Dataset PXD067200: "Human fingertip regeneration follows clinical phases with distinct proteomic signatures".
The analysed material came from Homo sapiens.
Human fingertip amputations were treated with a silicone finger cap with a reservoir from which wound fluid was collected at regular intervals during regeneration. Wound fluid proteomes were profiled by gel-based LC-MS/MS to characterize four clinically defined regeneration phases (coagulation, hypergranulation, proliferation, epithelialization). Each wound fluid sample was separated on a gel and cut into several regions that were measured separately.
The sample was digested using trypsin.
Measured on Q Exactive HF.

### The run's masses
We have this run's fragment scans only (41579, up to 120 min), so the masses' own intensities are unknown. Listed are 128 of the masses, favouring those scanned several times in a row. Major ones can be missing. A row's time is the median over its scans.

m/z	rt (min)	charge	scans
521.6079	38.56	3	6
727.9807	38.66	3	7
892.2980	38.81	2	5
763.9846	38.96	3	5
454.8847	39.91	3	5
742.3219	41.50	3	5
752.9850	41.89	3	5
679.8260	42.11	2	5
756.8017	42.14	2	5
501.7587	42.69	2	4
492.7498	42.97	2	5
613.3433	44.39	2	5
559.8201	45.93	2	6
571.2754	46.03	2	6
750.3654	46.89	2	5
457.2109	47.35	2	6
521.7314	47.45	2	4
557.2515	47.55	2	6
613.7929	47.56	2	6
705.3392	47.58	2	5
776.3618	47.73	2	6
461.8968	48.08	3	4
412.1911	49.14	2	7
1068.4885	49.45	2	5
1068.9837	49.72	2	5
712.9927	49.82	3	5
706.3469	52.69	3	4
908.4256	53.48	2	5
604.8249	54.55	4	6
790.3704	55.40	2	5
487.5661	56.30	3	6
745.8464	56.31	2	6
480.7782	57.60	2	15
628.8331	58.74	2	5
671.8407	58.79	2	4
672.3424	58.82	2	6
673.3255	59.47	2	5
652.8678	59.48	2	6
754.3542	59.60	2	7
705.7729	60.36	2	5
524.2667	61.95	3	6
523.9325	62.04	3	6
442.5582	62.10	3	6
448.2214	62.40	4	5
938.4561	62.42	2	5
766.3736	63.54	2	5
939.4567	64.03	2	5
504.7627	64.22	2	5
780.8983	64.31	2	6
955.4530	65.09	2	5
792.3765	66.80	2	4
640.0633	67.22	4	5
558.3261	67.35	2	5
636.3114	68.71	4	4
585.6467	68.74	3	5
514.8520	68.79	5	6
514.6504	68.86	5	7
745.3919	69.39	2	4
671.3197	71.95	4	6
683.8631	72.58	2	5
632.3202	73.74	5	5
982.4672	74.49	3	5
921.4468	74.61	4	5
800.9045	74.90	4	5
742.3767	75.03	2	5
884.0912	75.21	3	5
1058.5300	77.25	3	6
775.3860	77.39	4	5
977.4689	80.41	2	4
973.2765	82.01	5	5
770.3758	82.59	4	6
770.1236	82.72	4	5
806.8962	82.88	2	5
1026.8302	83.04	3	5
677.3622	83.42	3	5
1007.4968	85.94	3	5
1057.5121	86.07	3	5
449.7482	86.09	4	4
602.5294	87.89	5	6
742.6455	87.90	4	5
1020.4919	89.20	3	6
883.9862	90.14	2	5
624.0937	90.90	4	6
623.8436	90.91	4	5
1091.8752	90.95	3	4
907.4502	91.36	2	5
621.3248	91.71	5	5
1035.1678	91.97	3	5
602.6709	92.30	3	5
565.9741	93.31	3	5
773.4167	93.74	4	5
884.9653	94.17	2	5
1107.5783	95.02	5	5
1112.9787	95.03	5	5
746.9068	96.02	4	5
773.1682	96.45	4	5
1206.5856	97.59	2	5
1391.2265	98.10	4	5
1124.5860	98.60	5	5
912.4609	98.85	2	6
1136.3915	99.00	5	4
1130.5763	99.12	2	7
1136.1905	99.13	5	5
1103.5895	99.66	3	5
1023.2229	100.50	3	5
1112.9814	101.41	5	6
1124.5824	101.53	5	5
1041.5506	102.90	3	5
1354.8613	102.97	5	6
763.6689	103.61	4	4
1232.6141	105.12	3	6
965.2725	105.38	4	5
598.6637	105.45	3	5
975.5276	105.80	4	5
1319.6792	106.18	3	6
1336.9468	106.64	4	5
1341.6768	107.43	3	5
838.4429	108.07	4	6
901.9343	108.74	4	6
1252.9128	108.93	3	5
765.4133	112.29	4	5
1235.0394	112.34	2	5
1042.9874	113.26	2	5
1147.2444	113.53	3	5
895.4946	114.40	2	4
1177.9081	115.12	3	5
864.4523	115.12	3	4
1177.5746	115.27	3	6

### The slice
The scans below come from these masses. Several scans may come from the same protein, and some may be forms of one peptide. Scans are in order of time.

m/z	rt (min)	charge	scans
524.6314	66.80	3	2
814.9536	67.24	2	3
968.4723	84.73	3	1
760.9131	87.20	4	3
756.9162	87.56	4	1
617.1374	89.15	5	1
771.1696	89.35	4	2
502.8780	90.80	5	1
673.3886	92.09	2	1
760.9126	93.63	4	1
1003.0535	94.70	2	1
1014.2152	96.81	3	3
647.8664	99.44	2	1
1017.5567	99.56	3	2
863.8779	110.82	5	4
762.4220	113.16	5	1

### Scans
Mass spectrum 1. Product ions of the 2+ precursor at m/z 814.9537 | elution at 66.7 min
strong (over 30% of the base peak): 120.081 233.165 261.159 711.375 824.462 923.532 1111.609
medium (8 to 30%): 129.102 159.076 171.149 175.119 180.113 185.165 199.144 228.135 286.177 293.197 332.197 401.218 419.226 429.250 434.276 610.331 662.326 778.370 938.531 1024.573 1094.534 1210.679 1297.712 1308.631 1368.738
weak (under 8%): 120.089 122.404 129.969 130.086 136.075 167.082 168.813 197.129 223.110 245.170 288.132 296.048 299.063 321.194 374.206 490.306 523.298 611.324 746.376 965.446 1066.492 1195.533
Candidate: FLASVSTVLTSK[Carbamidomethyl]YR
Match confidence: 0.75
Source protein: Hemoglobin subunit alpha (HBA1, P69905) (or a close relative), if the peptide is right
What each peak is: {"175.12": "y1", "523.30": "y3", "610.33": "y4", "711.38": "y5", "824.46": "y6", "923.53": "y7", "1024.57": "y8", "1111.61": "y9", "1210.68": "y10", "1297.71": "y11", "1368.74": "y12", "261.16": "b2", "332.20": "b3", "419.23": "b4", "401.22": "b4-H2O", "233.17": "a2", "159.08": "int AS", "374.21": "int TSK[Carbamidomethyl]", "120.08": "imm. F", "136.08": "imm. Y"}

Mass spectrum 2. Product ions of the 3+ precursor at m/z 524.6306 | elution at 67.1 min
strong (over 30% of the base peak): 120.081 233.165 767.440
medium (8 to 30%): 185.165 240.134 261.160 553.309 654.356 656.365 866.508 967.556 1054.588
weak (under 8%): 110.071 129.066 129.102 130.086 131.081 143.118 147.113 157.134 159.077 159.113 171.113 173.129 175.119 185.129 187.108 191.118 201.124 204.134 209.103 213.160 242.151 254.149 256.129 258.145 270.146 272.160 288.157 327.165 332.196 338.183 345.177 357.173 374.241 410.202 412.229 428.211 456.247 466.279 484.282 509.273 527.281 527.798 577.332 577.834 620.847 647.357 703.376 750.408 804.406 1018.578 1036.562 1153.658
Candidate: FLASVSTVLTSKYR
Match confidence: 0.99
Source protein: Hemoglobin subunit alpha (HBA1, P69905) (or a close relative)
What each peak is: {"175.12": "y1", "338.18": "y2", "466.28": "y3", "553.31": "y4", "654.36": "y5", "767.44": "y6", "866.51": "y7", "967.56": "y8", "484.28": "y8++", "1054.59": "y9", "527.80": "y9++", "1153.66": "y10", "577.33": "y10++", "620.85": "y11++", "656.37": "y12++", "261.16": "b2", "332.20": "b3", "750.41": "y6-NH3", "647.36": "y12-H2O++", "233.17": "a2", "131.08": "int AS-CO", "157.13": "int LA-CO", "159.08": "int AS", "159.11": "int SV-CO", "173.13": "int TV-CO", "185.13": "int LA", "185.17": "int VL-CO", "187.11": "int SV", "201.12": "int TV", "213.16": "int VL", "240.13": "int ASV-H2O", "254.15": "int LAS-H2O", "258.15": "int ASV", "270.15": "int VST-H2O", "272.16": "int LAS", "288.16": "int VST", "345.18": "int ASVS", "120.08": "imm. F", "577.83": "y10++ M+1"}

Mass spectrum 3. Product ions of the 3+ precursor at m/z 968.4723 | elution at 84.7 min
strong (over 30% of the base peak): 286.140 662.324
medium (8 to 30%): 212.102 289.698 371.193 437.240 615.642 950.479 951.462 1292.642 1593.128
Candidate: unknown

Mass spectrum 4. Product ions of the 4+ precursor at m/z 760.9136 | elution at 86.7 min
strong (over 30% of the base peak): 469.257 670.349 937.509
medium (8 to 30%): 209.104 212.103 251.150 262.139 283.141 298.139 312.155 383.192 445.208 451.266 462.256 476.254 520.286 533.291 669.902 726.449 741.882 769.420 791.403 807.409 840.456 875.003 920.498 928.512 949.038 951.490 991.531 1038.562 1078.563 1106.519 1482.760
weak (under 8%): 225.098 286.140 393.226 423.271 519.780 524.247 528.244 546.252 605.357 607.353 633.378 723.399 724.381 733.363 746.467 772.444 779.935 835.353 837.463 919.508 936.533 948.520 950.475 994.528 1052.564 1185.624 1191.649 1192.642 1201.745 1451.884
Candidate: LLSHC[Carbamidomethyl]LLVTLAAH[Oxidation]LPAEFTPAVHASLDK
Match confidence: 0.60
Source protein: Hemoglobin subunit alpha (HBA1, P69905) (or a close relative), if the peptide is right
What each peak is: {"262.14": "y2", "462.26": "y4", "533.29": "y5", "670.35": "y6", "769.42": "y7", "840.46": "y8", "937.51": "y9", "469.26": "y9++", "1038.56": "y10", "519.78": "y10++", "1185.62": "y11", "1482.76": "y14", "741.88": "y14++", "451.27": "b4", "724.38": "b6", "837.46": "b7", "936.53": "b8", "723.40": "b13++", "779.94": "b14++", "928.51": "b17++", "1052.56": "b19++", "733.36": "y14-NH3++", "423.27": "a4", "209.10": "int HA", "225.10": "int SH", "298.14": "int PAE", "445.21": "int PAEF", "546.25": "int PAEFT"}

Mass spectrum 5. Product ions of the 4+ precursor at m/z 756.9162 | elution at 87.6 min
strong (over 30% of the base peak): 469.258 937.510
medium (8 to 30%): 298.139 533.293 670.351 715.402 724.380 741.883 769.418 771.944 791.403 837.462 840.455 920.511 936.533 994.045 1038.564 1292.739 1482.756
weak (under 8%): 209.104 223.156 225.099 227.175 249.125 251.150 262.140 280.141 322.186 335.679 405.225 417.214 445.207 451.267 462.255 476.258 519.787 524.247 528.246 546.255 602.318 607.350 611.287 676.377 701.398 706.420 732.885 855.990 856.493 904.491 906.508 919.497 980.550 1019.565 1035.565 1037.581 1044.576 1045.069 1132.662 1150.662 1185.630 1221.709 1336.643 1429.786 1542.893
Candidate: LLSHC[Carbamidomethyl]LLVTLAAHLPAEFTPAVHASLDK
Match confidence: 0.99
Source protein: Hemoglobin subunit alpha (HBA1, P69905) (or a close relative)
What each peak is: {"262.14": "y2", "462.26": "y4", "533.29": "y5", "670.35": "y6", "335.68": "y6++", "769.42": "y7", "840.46": "y8", "937.51": "y9", "469.26": "y9++", "1038.56": "y10", "519.79": "y10++", "1185.63": "y11", "1482.76": "y14", "741.88": "y14++", "904.49": "y25+++", "227.18": "b2", "451.27": "b4", "724.38": "b6", "837.46": "b7", "936.53": "b8", "1037.58": "b9", "1150.66": "b10", "1221.71": "b11", "1292.74": "b12", "1429.79": "b13", "715.40": "b13++", "1542.89": "b14", "771.94": "b14++", "855.99": "b16++", "920.51": "b17++", "994.05": "b18++", "1044.58": "b19++", "919.50": "y9-H2O", "732.89": "y14-H2O++", "1019.57": "b9-H2O", "1132.66": "b10-H2O", "1035.57": "b19-H2O++", "209.10": "int AH", "223.16": "int HL-CO", "225.10": "int SH", "249.13": "int FT", "251.15": "int HL", "280.14": "int AAH", "298.14": "int PAE", "322.19": "int AHL", "405.23": "int PAVH", "417.21": "int FTPA", "445.21": "int PAEF", "476.26": "int PAVHA", "546.26": "int PAEFT", "856.49": "b16++ M+1", "1045.07": "b19++ M+1"}

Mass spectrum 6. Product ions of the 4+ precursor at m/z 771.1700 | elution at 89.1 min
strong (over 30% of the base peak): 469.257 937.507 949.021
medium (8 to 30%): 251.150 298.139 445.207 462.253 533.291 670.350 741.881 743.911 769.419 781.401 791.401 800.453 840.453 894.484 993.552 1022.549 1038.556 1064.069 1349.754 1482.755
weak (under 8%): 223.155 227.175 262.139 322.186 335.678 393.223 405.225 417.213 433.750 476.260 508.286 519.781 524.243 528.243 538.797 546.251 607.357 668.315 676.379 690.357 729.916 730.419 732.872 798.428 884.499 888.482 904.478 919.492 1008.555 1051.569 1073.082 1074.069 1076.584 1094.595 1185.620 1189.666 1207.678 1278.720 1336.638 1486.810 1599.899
Relative to scan 5, this peptide measures about 57.02 Da heavier. Shared peaks include scan 5's y8, y9, y9++, y10, y10++, y11, y14 and y14++. Shifted by that mass: that scan's b4 to 508.29, b6 to 781.40, b7 to 894.48, b8 to 993.55, b9 to 1094.60.
Candidate: LLSH[Carbamidomethyl]C[Carbamidomethyl]LLVTLAAHLPAEFTPAVHASLDK
Match confidence: 0.70
Source protein: Hemoglobin subunit alpha (HBA1, P69905) (or a close relative), if the peptide is right
What each peak is: {"262.14": "y2", "462.25": "y4", "533.29": "y5", "670.35": "y6", "335.68": "y6++", "769.42": "y7", "840.45": "y8", "937.51": "y9", "469.26": "y9++", "1038.56": "y10", "519.78": "y10++", "1185.62": "y11", "1482.76": "y14", "741.88": "y14++", "798.43": "y15++", "227.18": "b2", "508.29": "b4", "668.32": "b5", "781.40": "b6", "894.48": "b7", "993.55": "b8", "1094.60": "b9", "1207.68": "b10", "1278.72": "b11", "1349.75": "b12", "1486.81": "b13", "743.91": "b13++", "1599.90": "b14", "800.45": "b14++", "884.50": "b16++", "949.02": "b17++", "1022.55": "b18++", "1073.08": "b19++", "919.49": "y9-H2O", "732.87": "y14-H2O++", "1076.58": "b9-H2O", "538.80": "b9-H2O++", "1189.67": "b10-H2O", "1064.07": "b19-H2O++", "223.16": "int HL-CO", "251.15": "int HL", "298.14": "int PAE", "322.19": "int AHL", "393.22": "int LAAH", "405.23": "int PAVH", "417.21": "int FTPA", "445.21": "int PAEF", "476.26": "int PAVHA", "546.25": "int PAEFT"}

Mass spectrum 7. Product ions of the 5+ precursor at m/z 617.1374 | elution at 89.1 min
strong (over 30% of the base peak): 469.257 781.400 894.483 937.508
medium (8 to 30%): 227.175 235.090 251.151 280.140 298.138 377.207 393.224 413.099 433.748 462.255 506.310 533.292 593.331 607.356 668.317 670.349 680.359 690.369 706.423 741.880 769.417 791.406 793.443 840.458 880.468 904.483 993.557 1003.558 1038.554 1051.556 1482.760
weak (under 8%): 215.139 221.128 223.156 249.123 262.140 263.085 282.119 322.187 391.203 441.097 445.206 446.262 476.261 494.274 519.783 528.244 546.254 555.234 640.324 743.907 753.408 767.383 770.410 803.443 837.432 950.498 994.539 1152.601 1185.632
Candidate: [Carbamidomethyl]-LLSHC[Carbamidomethyl]LLVTLAAHLPAEFTPAVHASLDK
Match confidence: 0.35
Close rivals: LLSH[Carbamidomethyl]C[Carbamidomethyl]LLVTLAAHLPAEFTPAVHASLDK - 0.35
Source protein: Hemoglobin subunit alpha (HBA1, P69905) (or a close relative), if the peptide is right
What each peak is, assuming the first: {"262.14": "y2", "462.26": "y4", "533.29": "y5", "670.35": "y6", "769.42": "y7", "840.46": "y8", "937.51": "y9", "469.26": "y9++", "1038.55": "y10", "519.78": "y10++", "1185.63": "y11", "1482.76": "y14", "741.88": "y14++", "994.54": "y19++", "904.48": "y25+++", "668.32": "b5", "781.40": "b6", "391.20": "b6++", "894.48": "b7", "993.56": "b8", "743.91": "b13++", "640.32": "a5", "753.41": "a6", "215.14": "int TL", "221.13": "int FT-CO", "223.16": "int HL-CO", "227.18": "int LL", "249.12": "int FT", "251.15": "int HL", "280.14": "int AAH", "298.14": "int PAE", "322.19": "int AHL", "393.22": "int LAAH", "445.21": "int PAEF", "476.26": "int PAVHA", "546.25": "int PAEFT"}

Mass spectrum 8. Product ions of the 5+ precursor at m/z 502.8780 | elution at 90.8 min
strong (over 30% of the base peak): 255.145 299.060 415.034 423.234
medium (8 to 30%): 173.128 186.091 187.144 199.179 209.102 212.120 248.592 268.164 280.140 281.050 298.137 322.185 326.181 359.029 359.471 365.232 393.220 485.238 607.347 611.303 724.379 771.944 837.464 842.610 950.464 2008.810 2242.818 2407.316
Against scan 5, the neutral mass is about 514.28 Da lighter. Recurring here: that scan's b6, b7 and b14++. Shifted by that mass, divided by the ion's charge: scan 5's y8 to 326.18 (y3 here), y9 to 423.23 (y4 here), y9++ to 212.12 (y4++ here).
Candidate: LLSHC[Carbamidomethyl]LLVTLAAHLPAEFTPAVH
Match confidence: 0.90
Source protein: Hemoglobin subunit alpha (HBA1, P69905) (or a close relative)
What each peak is: {"255.15": "y2", "326.18": "y3", "423.23": "y4", "212.12": "y4++", "724.38": "b6", "837.46": "b7", "771.94": "b14++", "950.46": "y9-H2O", "199.18": "a2", "209.10": "int AH", "268.16": "int PAV", "280.14": "int AAH", "298.14": "int PAE", "322.19": "int AHL"}

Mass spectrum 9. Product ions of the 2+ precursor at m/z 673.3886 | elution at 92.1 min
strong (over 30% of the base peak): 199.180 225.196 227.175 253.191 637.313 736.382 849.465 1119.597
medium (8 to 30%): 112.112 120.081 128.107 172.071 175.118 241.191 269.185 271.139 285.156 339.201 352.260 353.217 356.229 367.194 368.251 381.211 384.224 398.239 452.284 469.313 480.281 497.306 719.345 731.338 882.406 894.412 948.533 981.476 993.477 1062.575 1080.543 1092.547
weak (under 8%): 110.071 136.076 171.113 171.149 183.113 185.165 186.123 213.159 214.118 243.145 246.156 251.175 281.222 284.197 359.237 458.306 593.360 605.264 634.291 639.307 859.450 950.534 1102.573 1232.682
Candidate: none found

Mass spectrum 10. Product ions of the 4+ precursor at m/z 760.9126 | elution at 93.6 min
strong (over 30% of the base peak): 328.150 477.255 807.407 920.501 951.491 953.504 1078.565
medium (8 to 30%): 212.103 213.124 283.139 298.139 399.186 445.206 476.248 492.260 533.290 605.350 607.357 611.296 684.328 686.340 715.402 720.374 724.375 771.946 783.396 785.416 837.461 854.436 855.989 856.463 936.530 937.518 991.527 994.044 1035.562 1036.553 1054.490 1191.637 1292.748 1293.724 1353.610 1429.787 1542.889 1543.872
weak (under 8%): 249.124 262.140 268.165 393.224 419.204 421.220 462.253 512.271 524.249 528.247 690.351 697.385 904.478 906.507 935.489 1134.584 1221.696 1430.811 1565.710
Relative to scan 5, the neutral mass is about 15.99 Da heavier. Recurring here: that scan's b14, b14++, b16++, b17++, b18++, y2, y4 and y5. Moved by the same mass, divided by the ion's charge: that scan's y6 to 686.34, y7 to 785.42, y9 to 953.50, y9++ to 477.26.
Candidate: LLSHC[Carbamidomethyl]LLVTLAAHLPAEFTPAVH[Oxidation]ASLDK
Match confidence: 0.90
Source protein: Hemoglobin subunit alpha (HBA1, P69905) (or a close relative)
What each peak is: {"262.14": "y2", "462.25": "y4", "533.29": "y5", "686.34": "y6", "785.42": "y7", "856.46": "y8", "953.50": "y9", "477.26": "y9++", "611.30": "b5", "724.38": "b6", "837.46": "b7", "936.53": "b8", "1221.70": "b11", "1292.75": "b12", "1429.79": "b13", "715.40": "b13++", "1542.89": "b14", "771.95": "b14++", "855.99": "b16++", "920.50": "b17++", "994.04": "b18++", "935.49": "y9-H2O", "1036.55": "y10-H2O", "1035.56": "b19-H2O++", "249.12": "int FT", "268.17": "int PAV", "298.14": "int PAE", "393.22": "int LAAH", "421.22": "int PAVH[Oxidation]", "445.21": "int PAEF"}

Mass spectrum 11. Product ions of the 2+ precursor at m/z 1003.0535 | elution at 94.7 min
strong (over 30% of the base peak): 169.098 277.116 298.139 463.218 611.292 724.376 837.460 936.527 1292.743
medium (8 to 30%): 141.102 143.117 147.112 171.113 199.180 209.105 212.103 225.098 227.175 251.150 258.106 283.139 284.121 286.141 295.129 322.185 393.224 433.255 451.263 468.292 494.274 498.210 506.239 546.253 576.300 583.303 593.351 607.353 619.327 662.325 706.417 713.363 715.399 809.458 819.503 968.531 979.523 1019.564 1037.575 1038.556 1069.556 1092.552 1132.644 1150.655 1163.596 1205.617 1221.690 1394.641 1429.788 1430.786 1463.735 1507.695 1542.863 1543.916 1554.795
Compared with scan 5, this peptide measures about 1019.54 Da lighter. The peaks in common include that scan's b8, b9, b10, b11, b12, b13, b13++ and b14. Moved by the same mass: that scan's y14 to 463.22 (y4 here).
Candidate: LLSHC[Carbamidomethyl]LLVTLAAHLPAEF
Match confidence: 0.99
Source protein: Hemoglobin subunit alpha (HBA1, P69905) (or a close relative)
What each peak is: {"295.13": "y2", "463.22": "y4", "576.30": "y5", "713.36": "y6", "968.53": "y9", "1069.56": "y10", "227.18": "b2", "451.26": "b4", "611.29": "b5", "724.38": "b6", "837.46": "b7", "936.53": "b8", "1037.58": "b9", "1150.66": "b10", "1221.69": "b11", "1292.74": "b12", "1429.79": "b13", "715.40": "b13++", "1542.86": "b14", "277.12": "y2-H2O", "433.26": "b4-H2O", "1019.56": "b9-H2O", "1132.64": "b10-H2O", "199.18": "a2", "141.10": "int PA-CO", "169.10": "int PA", "225.10": "int SH", "251.15": "int HL", "298.14": "int PAE", "322.19": "int AHL", "393.22": "int LAAH", "498.21": "int LSHC[Carbamidomethyl]", "1430.79": "b13 M+1"}

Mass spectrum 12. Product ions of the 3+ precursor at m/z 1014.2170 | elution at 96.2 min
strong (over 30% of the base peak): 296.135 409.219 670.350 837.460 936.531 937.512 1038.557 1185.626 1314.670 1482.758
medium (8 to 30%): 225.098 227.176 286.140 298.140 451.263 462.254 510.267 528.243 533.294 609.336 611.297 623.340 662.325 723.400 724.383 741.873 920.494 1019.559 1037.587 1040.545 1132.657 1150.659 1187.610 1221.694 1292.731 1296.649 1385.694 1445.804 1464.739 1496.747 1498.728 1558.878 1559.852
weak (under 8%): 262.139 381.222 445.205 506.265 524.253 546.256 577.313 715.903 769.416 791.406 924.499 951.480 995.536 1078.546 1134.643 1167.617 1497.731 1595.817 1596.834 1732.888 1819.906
Same neutral mass as scan 10, at another charge, but 3 min later. A modification may sit on another residue here, which would move the fragments between the two sites. The peaks in common include that scan's b6, b7, b8, b11, b12, y2, y4 and y5.
Candidate: LLSHC[Carbamidomethyl]LLVTLAAH[Oxidation]LPAEFTPAVHASLDK
Match confidence: 0.75
Source protein: Hemoglobin subunit alpha (HBA1, P69905) (or a close relative), if the peptide is right
What each peak is: {"262.14": "y2", "462.25": "y4", "533.29": "y5", "670.35": "y6", "769.42": "y7", "937.51": "y9", "1038.56": "y10", "1185.63": "y11", "1314.67": "y12", "1385.69": "y13", "1482.76": "y14", "741.87": "y14++", "1595.82": "y15", "1819.91": "y17", "227.18": "b2", "451.26": "b4", "611.30": "b5", "724.38": "b6", "837.46": "b7", "936.53": "b8", "1037.59": "b9", "1150.66": "b10", "1221.69": "b11", "1292.73": "b12", "1445.80": "b13", "723.40": "b13++", "1558.88": "b14", "920.49": "y9-NH3", "1167.62": "y11-H2O", "1296.65": "y12-H2O", "1464.74": "y14-H2O", "1019.56": "b9-H2O", "1132.66": "b10-H2O", "225.10": "int SH", "296.14": "int AAH[Oxidation]", "298.14": "int PAE", "409.22": "int LAAH[Oxidation]", "445.21": "int PAEF", "546.26": "int PAEFT"}

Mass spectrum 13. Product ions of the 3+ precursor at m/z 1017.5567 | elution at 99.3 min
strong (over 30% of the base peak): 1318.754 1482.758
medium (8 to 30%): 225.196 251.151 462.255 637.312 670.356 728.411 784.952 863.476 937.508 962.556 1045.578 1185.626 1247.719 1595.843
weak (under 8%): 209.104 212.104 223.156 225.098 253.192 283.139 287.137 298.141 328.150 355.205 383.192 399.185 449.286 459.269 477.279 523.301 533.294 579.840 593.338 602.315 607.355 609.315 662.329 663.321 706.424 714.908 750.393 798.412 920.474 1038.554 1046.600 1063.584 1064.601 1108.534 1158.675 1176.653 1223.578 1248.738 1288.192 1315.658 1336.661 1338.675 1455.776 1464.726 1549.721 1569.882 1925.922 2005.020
Relative to scan 5, this peptide measures about 26.01 Da heavier. Shared peaks include scan 5's y4, y5, y6, y9, y10, y11 and y14. Shifted by that mass: scan 5's b2 to 253.19, b4 to 477.28, b6 to 750.39, b7 to 863.48, b8 to 962.56.
Candidate: [Delta:H(2)C(2)]-LLSHC[Carbamidomethyl]LLVTLAAHLPAEFTPAVHASLDK
Match confidence: 0.85
Source protein: Hemoglobin subunit alpha (HBA1, P69905) (or a close relative)
What each peak is: {"462.26": "y4", "533.29": "y5", "670.36": "y6", "937.51": "y9", "1038.55": "y10", "1185.63": "y11", "1482.76": "y14", "1595.84": "y15", "253.19": "b2", "477.28": "b4", "637.31": "b5", "750.39": "b6", "863.48": "b7", "962.56": "b8", "1063.58": "b9", "1247.72": "b11", "1318.75": "b12", "728.41": "b13++", "784.95": "b14++", "920.47": "y9-NH3", "459.27": "b4-H2O", "1045.58": "b9-H2O", "523.30": "b9-H2O++", "1158.68": "b10-H2O", "579.84": "b10-H2O++", "225.20": "a2", "449.29": "a4", "609.32": "a5", "209.10": "int AH", "223.16": "int HL-CO", "225.10": "int SH", "251.15": "int HL", "298.14": "int PAE"}

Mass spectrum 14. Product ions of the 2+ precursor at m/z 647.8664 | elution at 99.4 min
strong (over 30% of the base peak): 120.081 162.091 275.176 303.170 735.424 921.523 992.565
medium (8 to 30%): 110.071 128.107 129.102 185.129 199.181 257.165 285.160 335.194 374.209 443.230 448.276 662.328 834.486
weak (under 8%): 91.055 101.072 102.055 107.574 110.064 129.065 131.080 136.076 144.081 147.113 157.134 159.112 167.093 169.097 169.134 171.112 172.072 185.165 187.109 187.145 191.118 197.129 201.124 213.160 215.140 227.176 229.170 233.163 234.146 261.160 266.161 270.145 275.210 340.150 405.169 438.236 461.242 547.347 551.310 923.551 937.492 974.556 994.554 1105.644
Candidate: [Acetyl]-FLASVSTVLTSK
Match confidence: 0.80
Source protein: Hemoglobin subunit alpha (HBA1, P69905) (or a close relative), if the peptide is right
What each peak is: {"147.11": "y1", "234.15": "y2", "335.19": "y3", "448.28": "y4", "547.35": "y5", "735.42": "y7", "834.49": "y8", "921.52": "y9", "992.57": "y10", "1105.64": "y11", "303.17": "b2", "374.21": "b3", "461.24": "b4", "129.10": "y1-H2O", "974.56": "y10-H2O", "285.16": "b2-H2O", "443.23": "b4-H2O", "162.09": "a1", "275.18": "a2", "157.13": "int LA-CO", "159.11": "int SV-CO", "169.10": "int SV-H2O", "185.13": "int LA", "185.17": "int VL-CO", "187.11": "int SV", "187.15": "int LT-CO", "197.13": "int LT-H2O", "201.12": "int TV", "213.16": "int VL", "215.14": "int LT", "120.08": "imm. F"}

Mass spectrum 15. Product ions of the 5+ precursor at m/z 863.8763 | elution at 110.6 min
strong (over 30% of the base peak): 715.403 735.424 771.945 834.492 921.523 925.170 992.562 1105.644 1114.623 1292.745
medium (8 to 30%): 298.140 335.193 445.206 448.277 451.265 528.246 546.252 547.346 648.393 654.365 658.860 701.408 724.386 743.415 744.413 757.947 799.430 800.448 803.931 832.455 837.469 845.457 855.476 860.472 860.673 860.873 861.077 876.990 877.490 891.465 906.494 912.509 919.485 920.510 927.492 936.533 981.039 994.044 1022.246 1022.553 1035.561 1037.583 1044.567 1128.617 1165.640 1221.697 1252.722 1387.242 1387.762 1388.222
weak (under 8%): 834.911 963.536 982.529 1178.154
Compared with scan 5, the neutral mass is about 1290.71 Da heavier. The peaks in common include that scan's b9, b11, b12, b13++, b14++, b17++, b18++ and b19++. Shifted by that mass, divided by the ion's charge: that scan's y6++ to 981.04 (y18++ here), y9++ to 1114.62 (y21++ here), y14++ to 1387.24 (y26++ here).
Candidate: LLSHC[Carbamidomethyl]LLVTLAAHLPAEFTPAVHASLDK[Carbamidomethyl]FLASVSTVLTSK
Match confidence: 0.50
Close rivals: LLSHC[Carbamidomethyl]LLVTLAAHLPAEFTPAVHASLD[Carbamidomethyl]KFLASVSTVLTSK - 0.20
Source protein: Hemoglobin subunit alpha (HBA1, P69905) (or a close relative), if the peptide is right
What each peak is, assuming the first: {"335.19": "y3", "448.28": "y4", "547.35": "y5", "648.39": "y6", "735.42": "y7", "834.49": "y8", "921.52": "y9", "992.56": "y10", "1105.64": "y11", "1252.72": "y12", "876.99": "y16++", "912.51": "y17++", "981.04": "y18++", "654.37": "y18+++", "1114.62": "y21++", "743.42": "y21+++", "1387.24": "y26++", "925.17": "y26+++", "451.27": "b4", "724.39": "b6", "837.47": "b7", "936.53": "b8", "1037.58": "b9", "1221.70": "b11", "1292.75": "b12", "715.40": "b13++", "771.95": "b14++", "920.51": "b17++", "994.04": "b18++", "1044.57": "b19++", "1128.62": "b21++", "1178.15": "b22++", "1035.56": "b19-H2O++", "860.47": "parent-NH3^5", "298.14": "int PAE", "445.21": "int PAEF", "546.25": "int PAEFT", "860.67": "parent-NH3^5 M+1", "860.87": "parent-NH3^5 M+2", "861.08": "parent-NH3^5 M+3", "877.49": "y16++ M+1"}

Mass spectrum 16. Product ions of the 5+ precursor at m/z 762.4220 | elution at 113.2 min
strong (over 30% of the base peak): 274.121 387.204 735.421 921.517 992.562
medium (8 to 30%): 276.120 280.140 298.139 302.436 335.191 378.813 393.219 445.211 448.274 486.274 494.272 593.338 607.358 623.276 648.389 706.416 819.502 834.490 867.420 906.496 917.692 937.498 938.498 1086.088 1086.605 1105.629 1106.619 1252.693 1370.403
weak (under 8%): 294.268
Candidate: C[Carbamidomethyl]LLVTLAAHLPAEFTPAVHASLDKFLASVSTVLTSK
Match confidence: 0.90
Source protein: Hemoglobin subunit alpha (HBA1, P69905) (or a close relative)
What each peak is: {"335.19": "y3", "448.27": "y4", "648.39": "y6", "735.42": "y7", "834.49": "y8", "921.52": "y9", "992.56": "y10", "1105.63": "y11", "1252.69": "y12", "1086.09": "y21++", "274.12": "b2", "387.20": "b3", "486.27": "b4", "280.14": "int AAH", "298.14": "int PAE"}

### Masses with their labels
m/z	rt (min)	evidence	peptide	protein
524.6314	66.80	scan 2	FLASVSTVLTSKYR	HBA1 (or a close relative)
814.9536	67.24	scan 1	FLASVSTVLTSK[Carbamidomethyl]YR (uncertain)	HBA1 (or a close relative), if the peptide is right
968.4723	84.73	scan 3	unknown	-
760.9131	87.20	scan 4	LLSHC[Carbamidomethyl]LLVTLAAH[Oxidation]LPAEFTPAVHASLDK (uncertain)	HBA1 (or a close relative), if the peptide is right
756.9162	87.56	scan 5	LLSHC[Carbamidomethyl]LLVTLAAHLPAEFTPAVHASLDK	HBA1 (or a close relative)
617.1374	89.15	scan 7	[Carbamidomethyl]-LLSHC[Carbamidomethyl]LLVTLAAHLPAEFTPAVHASLDK (only a guess)	HBA1 (or a close relative), if the peptide is right
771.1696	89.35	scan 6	LLSH[Carbamidomethyl]C[Carbamidomethyl]LLVTLAAHLPAEFTPAVHASLDK (uncertain)	HBA1 (or a close relative), if the peptide is right
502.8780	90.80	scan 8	LLSHC[Carbamidomethyl]LLVTLAAHLPAEFTPAVH	HBA1 (or a close relative)
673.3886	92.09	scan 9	unknown	-
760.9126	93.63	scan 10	LLSHC[Carbamidomethyl]LLVTLAAHLPAEFTPAVH[Oxidation]ASLDK	HBA1 (or a close relative)
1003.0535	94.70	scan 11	LLSHC[Carbamidomethyl]LLVTLAAHLPAEF	HBA1 (or a close relative)
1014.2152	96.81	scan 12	LLSHC[Carbamidomethyl]LLVTLAAH[Oxidation]LPAEFTPAVHASLDK (uncertain)	HBA1 (or a close relative), if the peptide is right
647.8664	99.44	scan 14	[Acetyl]-FLASVSTVLTSK (uncertain)	HBA1 (or a close relative), if the peptide is right
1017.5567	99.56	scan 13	[Delta:H(2)C(2)]-LLSHC[Carbamidomethyl]LLVTLAAHLPAEFTPAVHASLDK	HBA1 (or a close relative)
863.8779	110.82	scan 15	LLSHC[Carbamidomethyl]LLVTLAAHLPAEFTPAVHASLDK[Carbamidomethyl]FLASVSTVLTSK (uncertain)	HBA1 (or a close relative), if the peptide is right
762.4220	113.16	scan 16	C[Carbamidomethyl]LLVTLAAHLPAEFTPAVHASLDKFLASVSTVLTSK	HBA1 (or a close relative)

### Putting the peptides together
- Scans 2, 5, 8, 10, 11, 13 and 16: 5 peptides of Hemoglobin subunit alpha (HBA1, P69905). These scans cover residues 101-142 of its 142 residues. Scans 1, 4, 6, 7, 12, 14 and 15 may belong here too.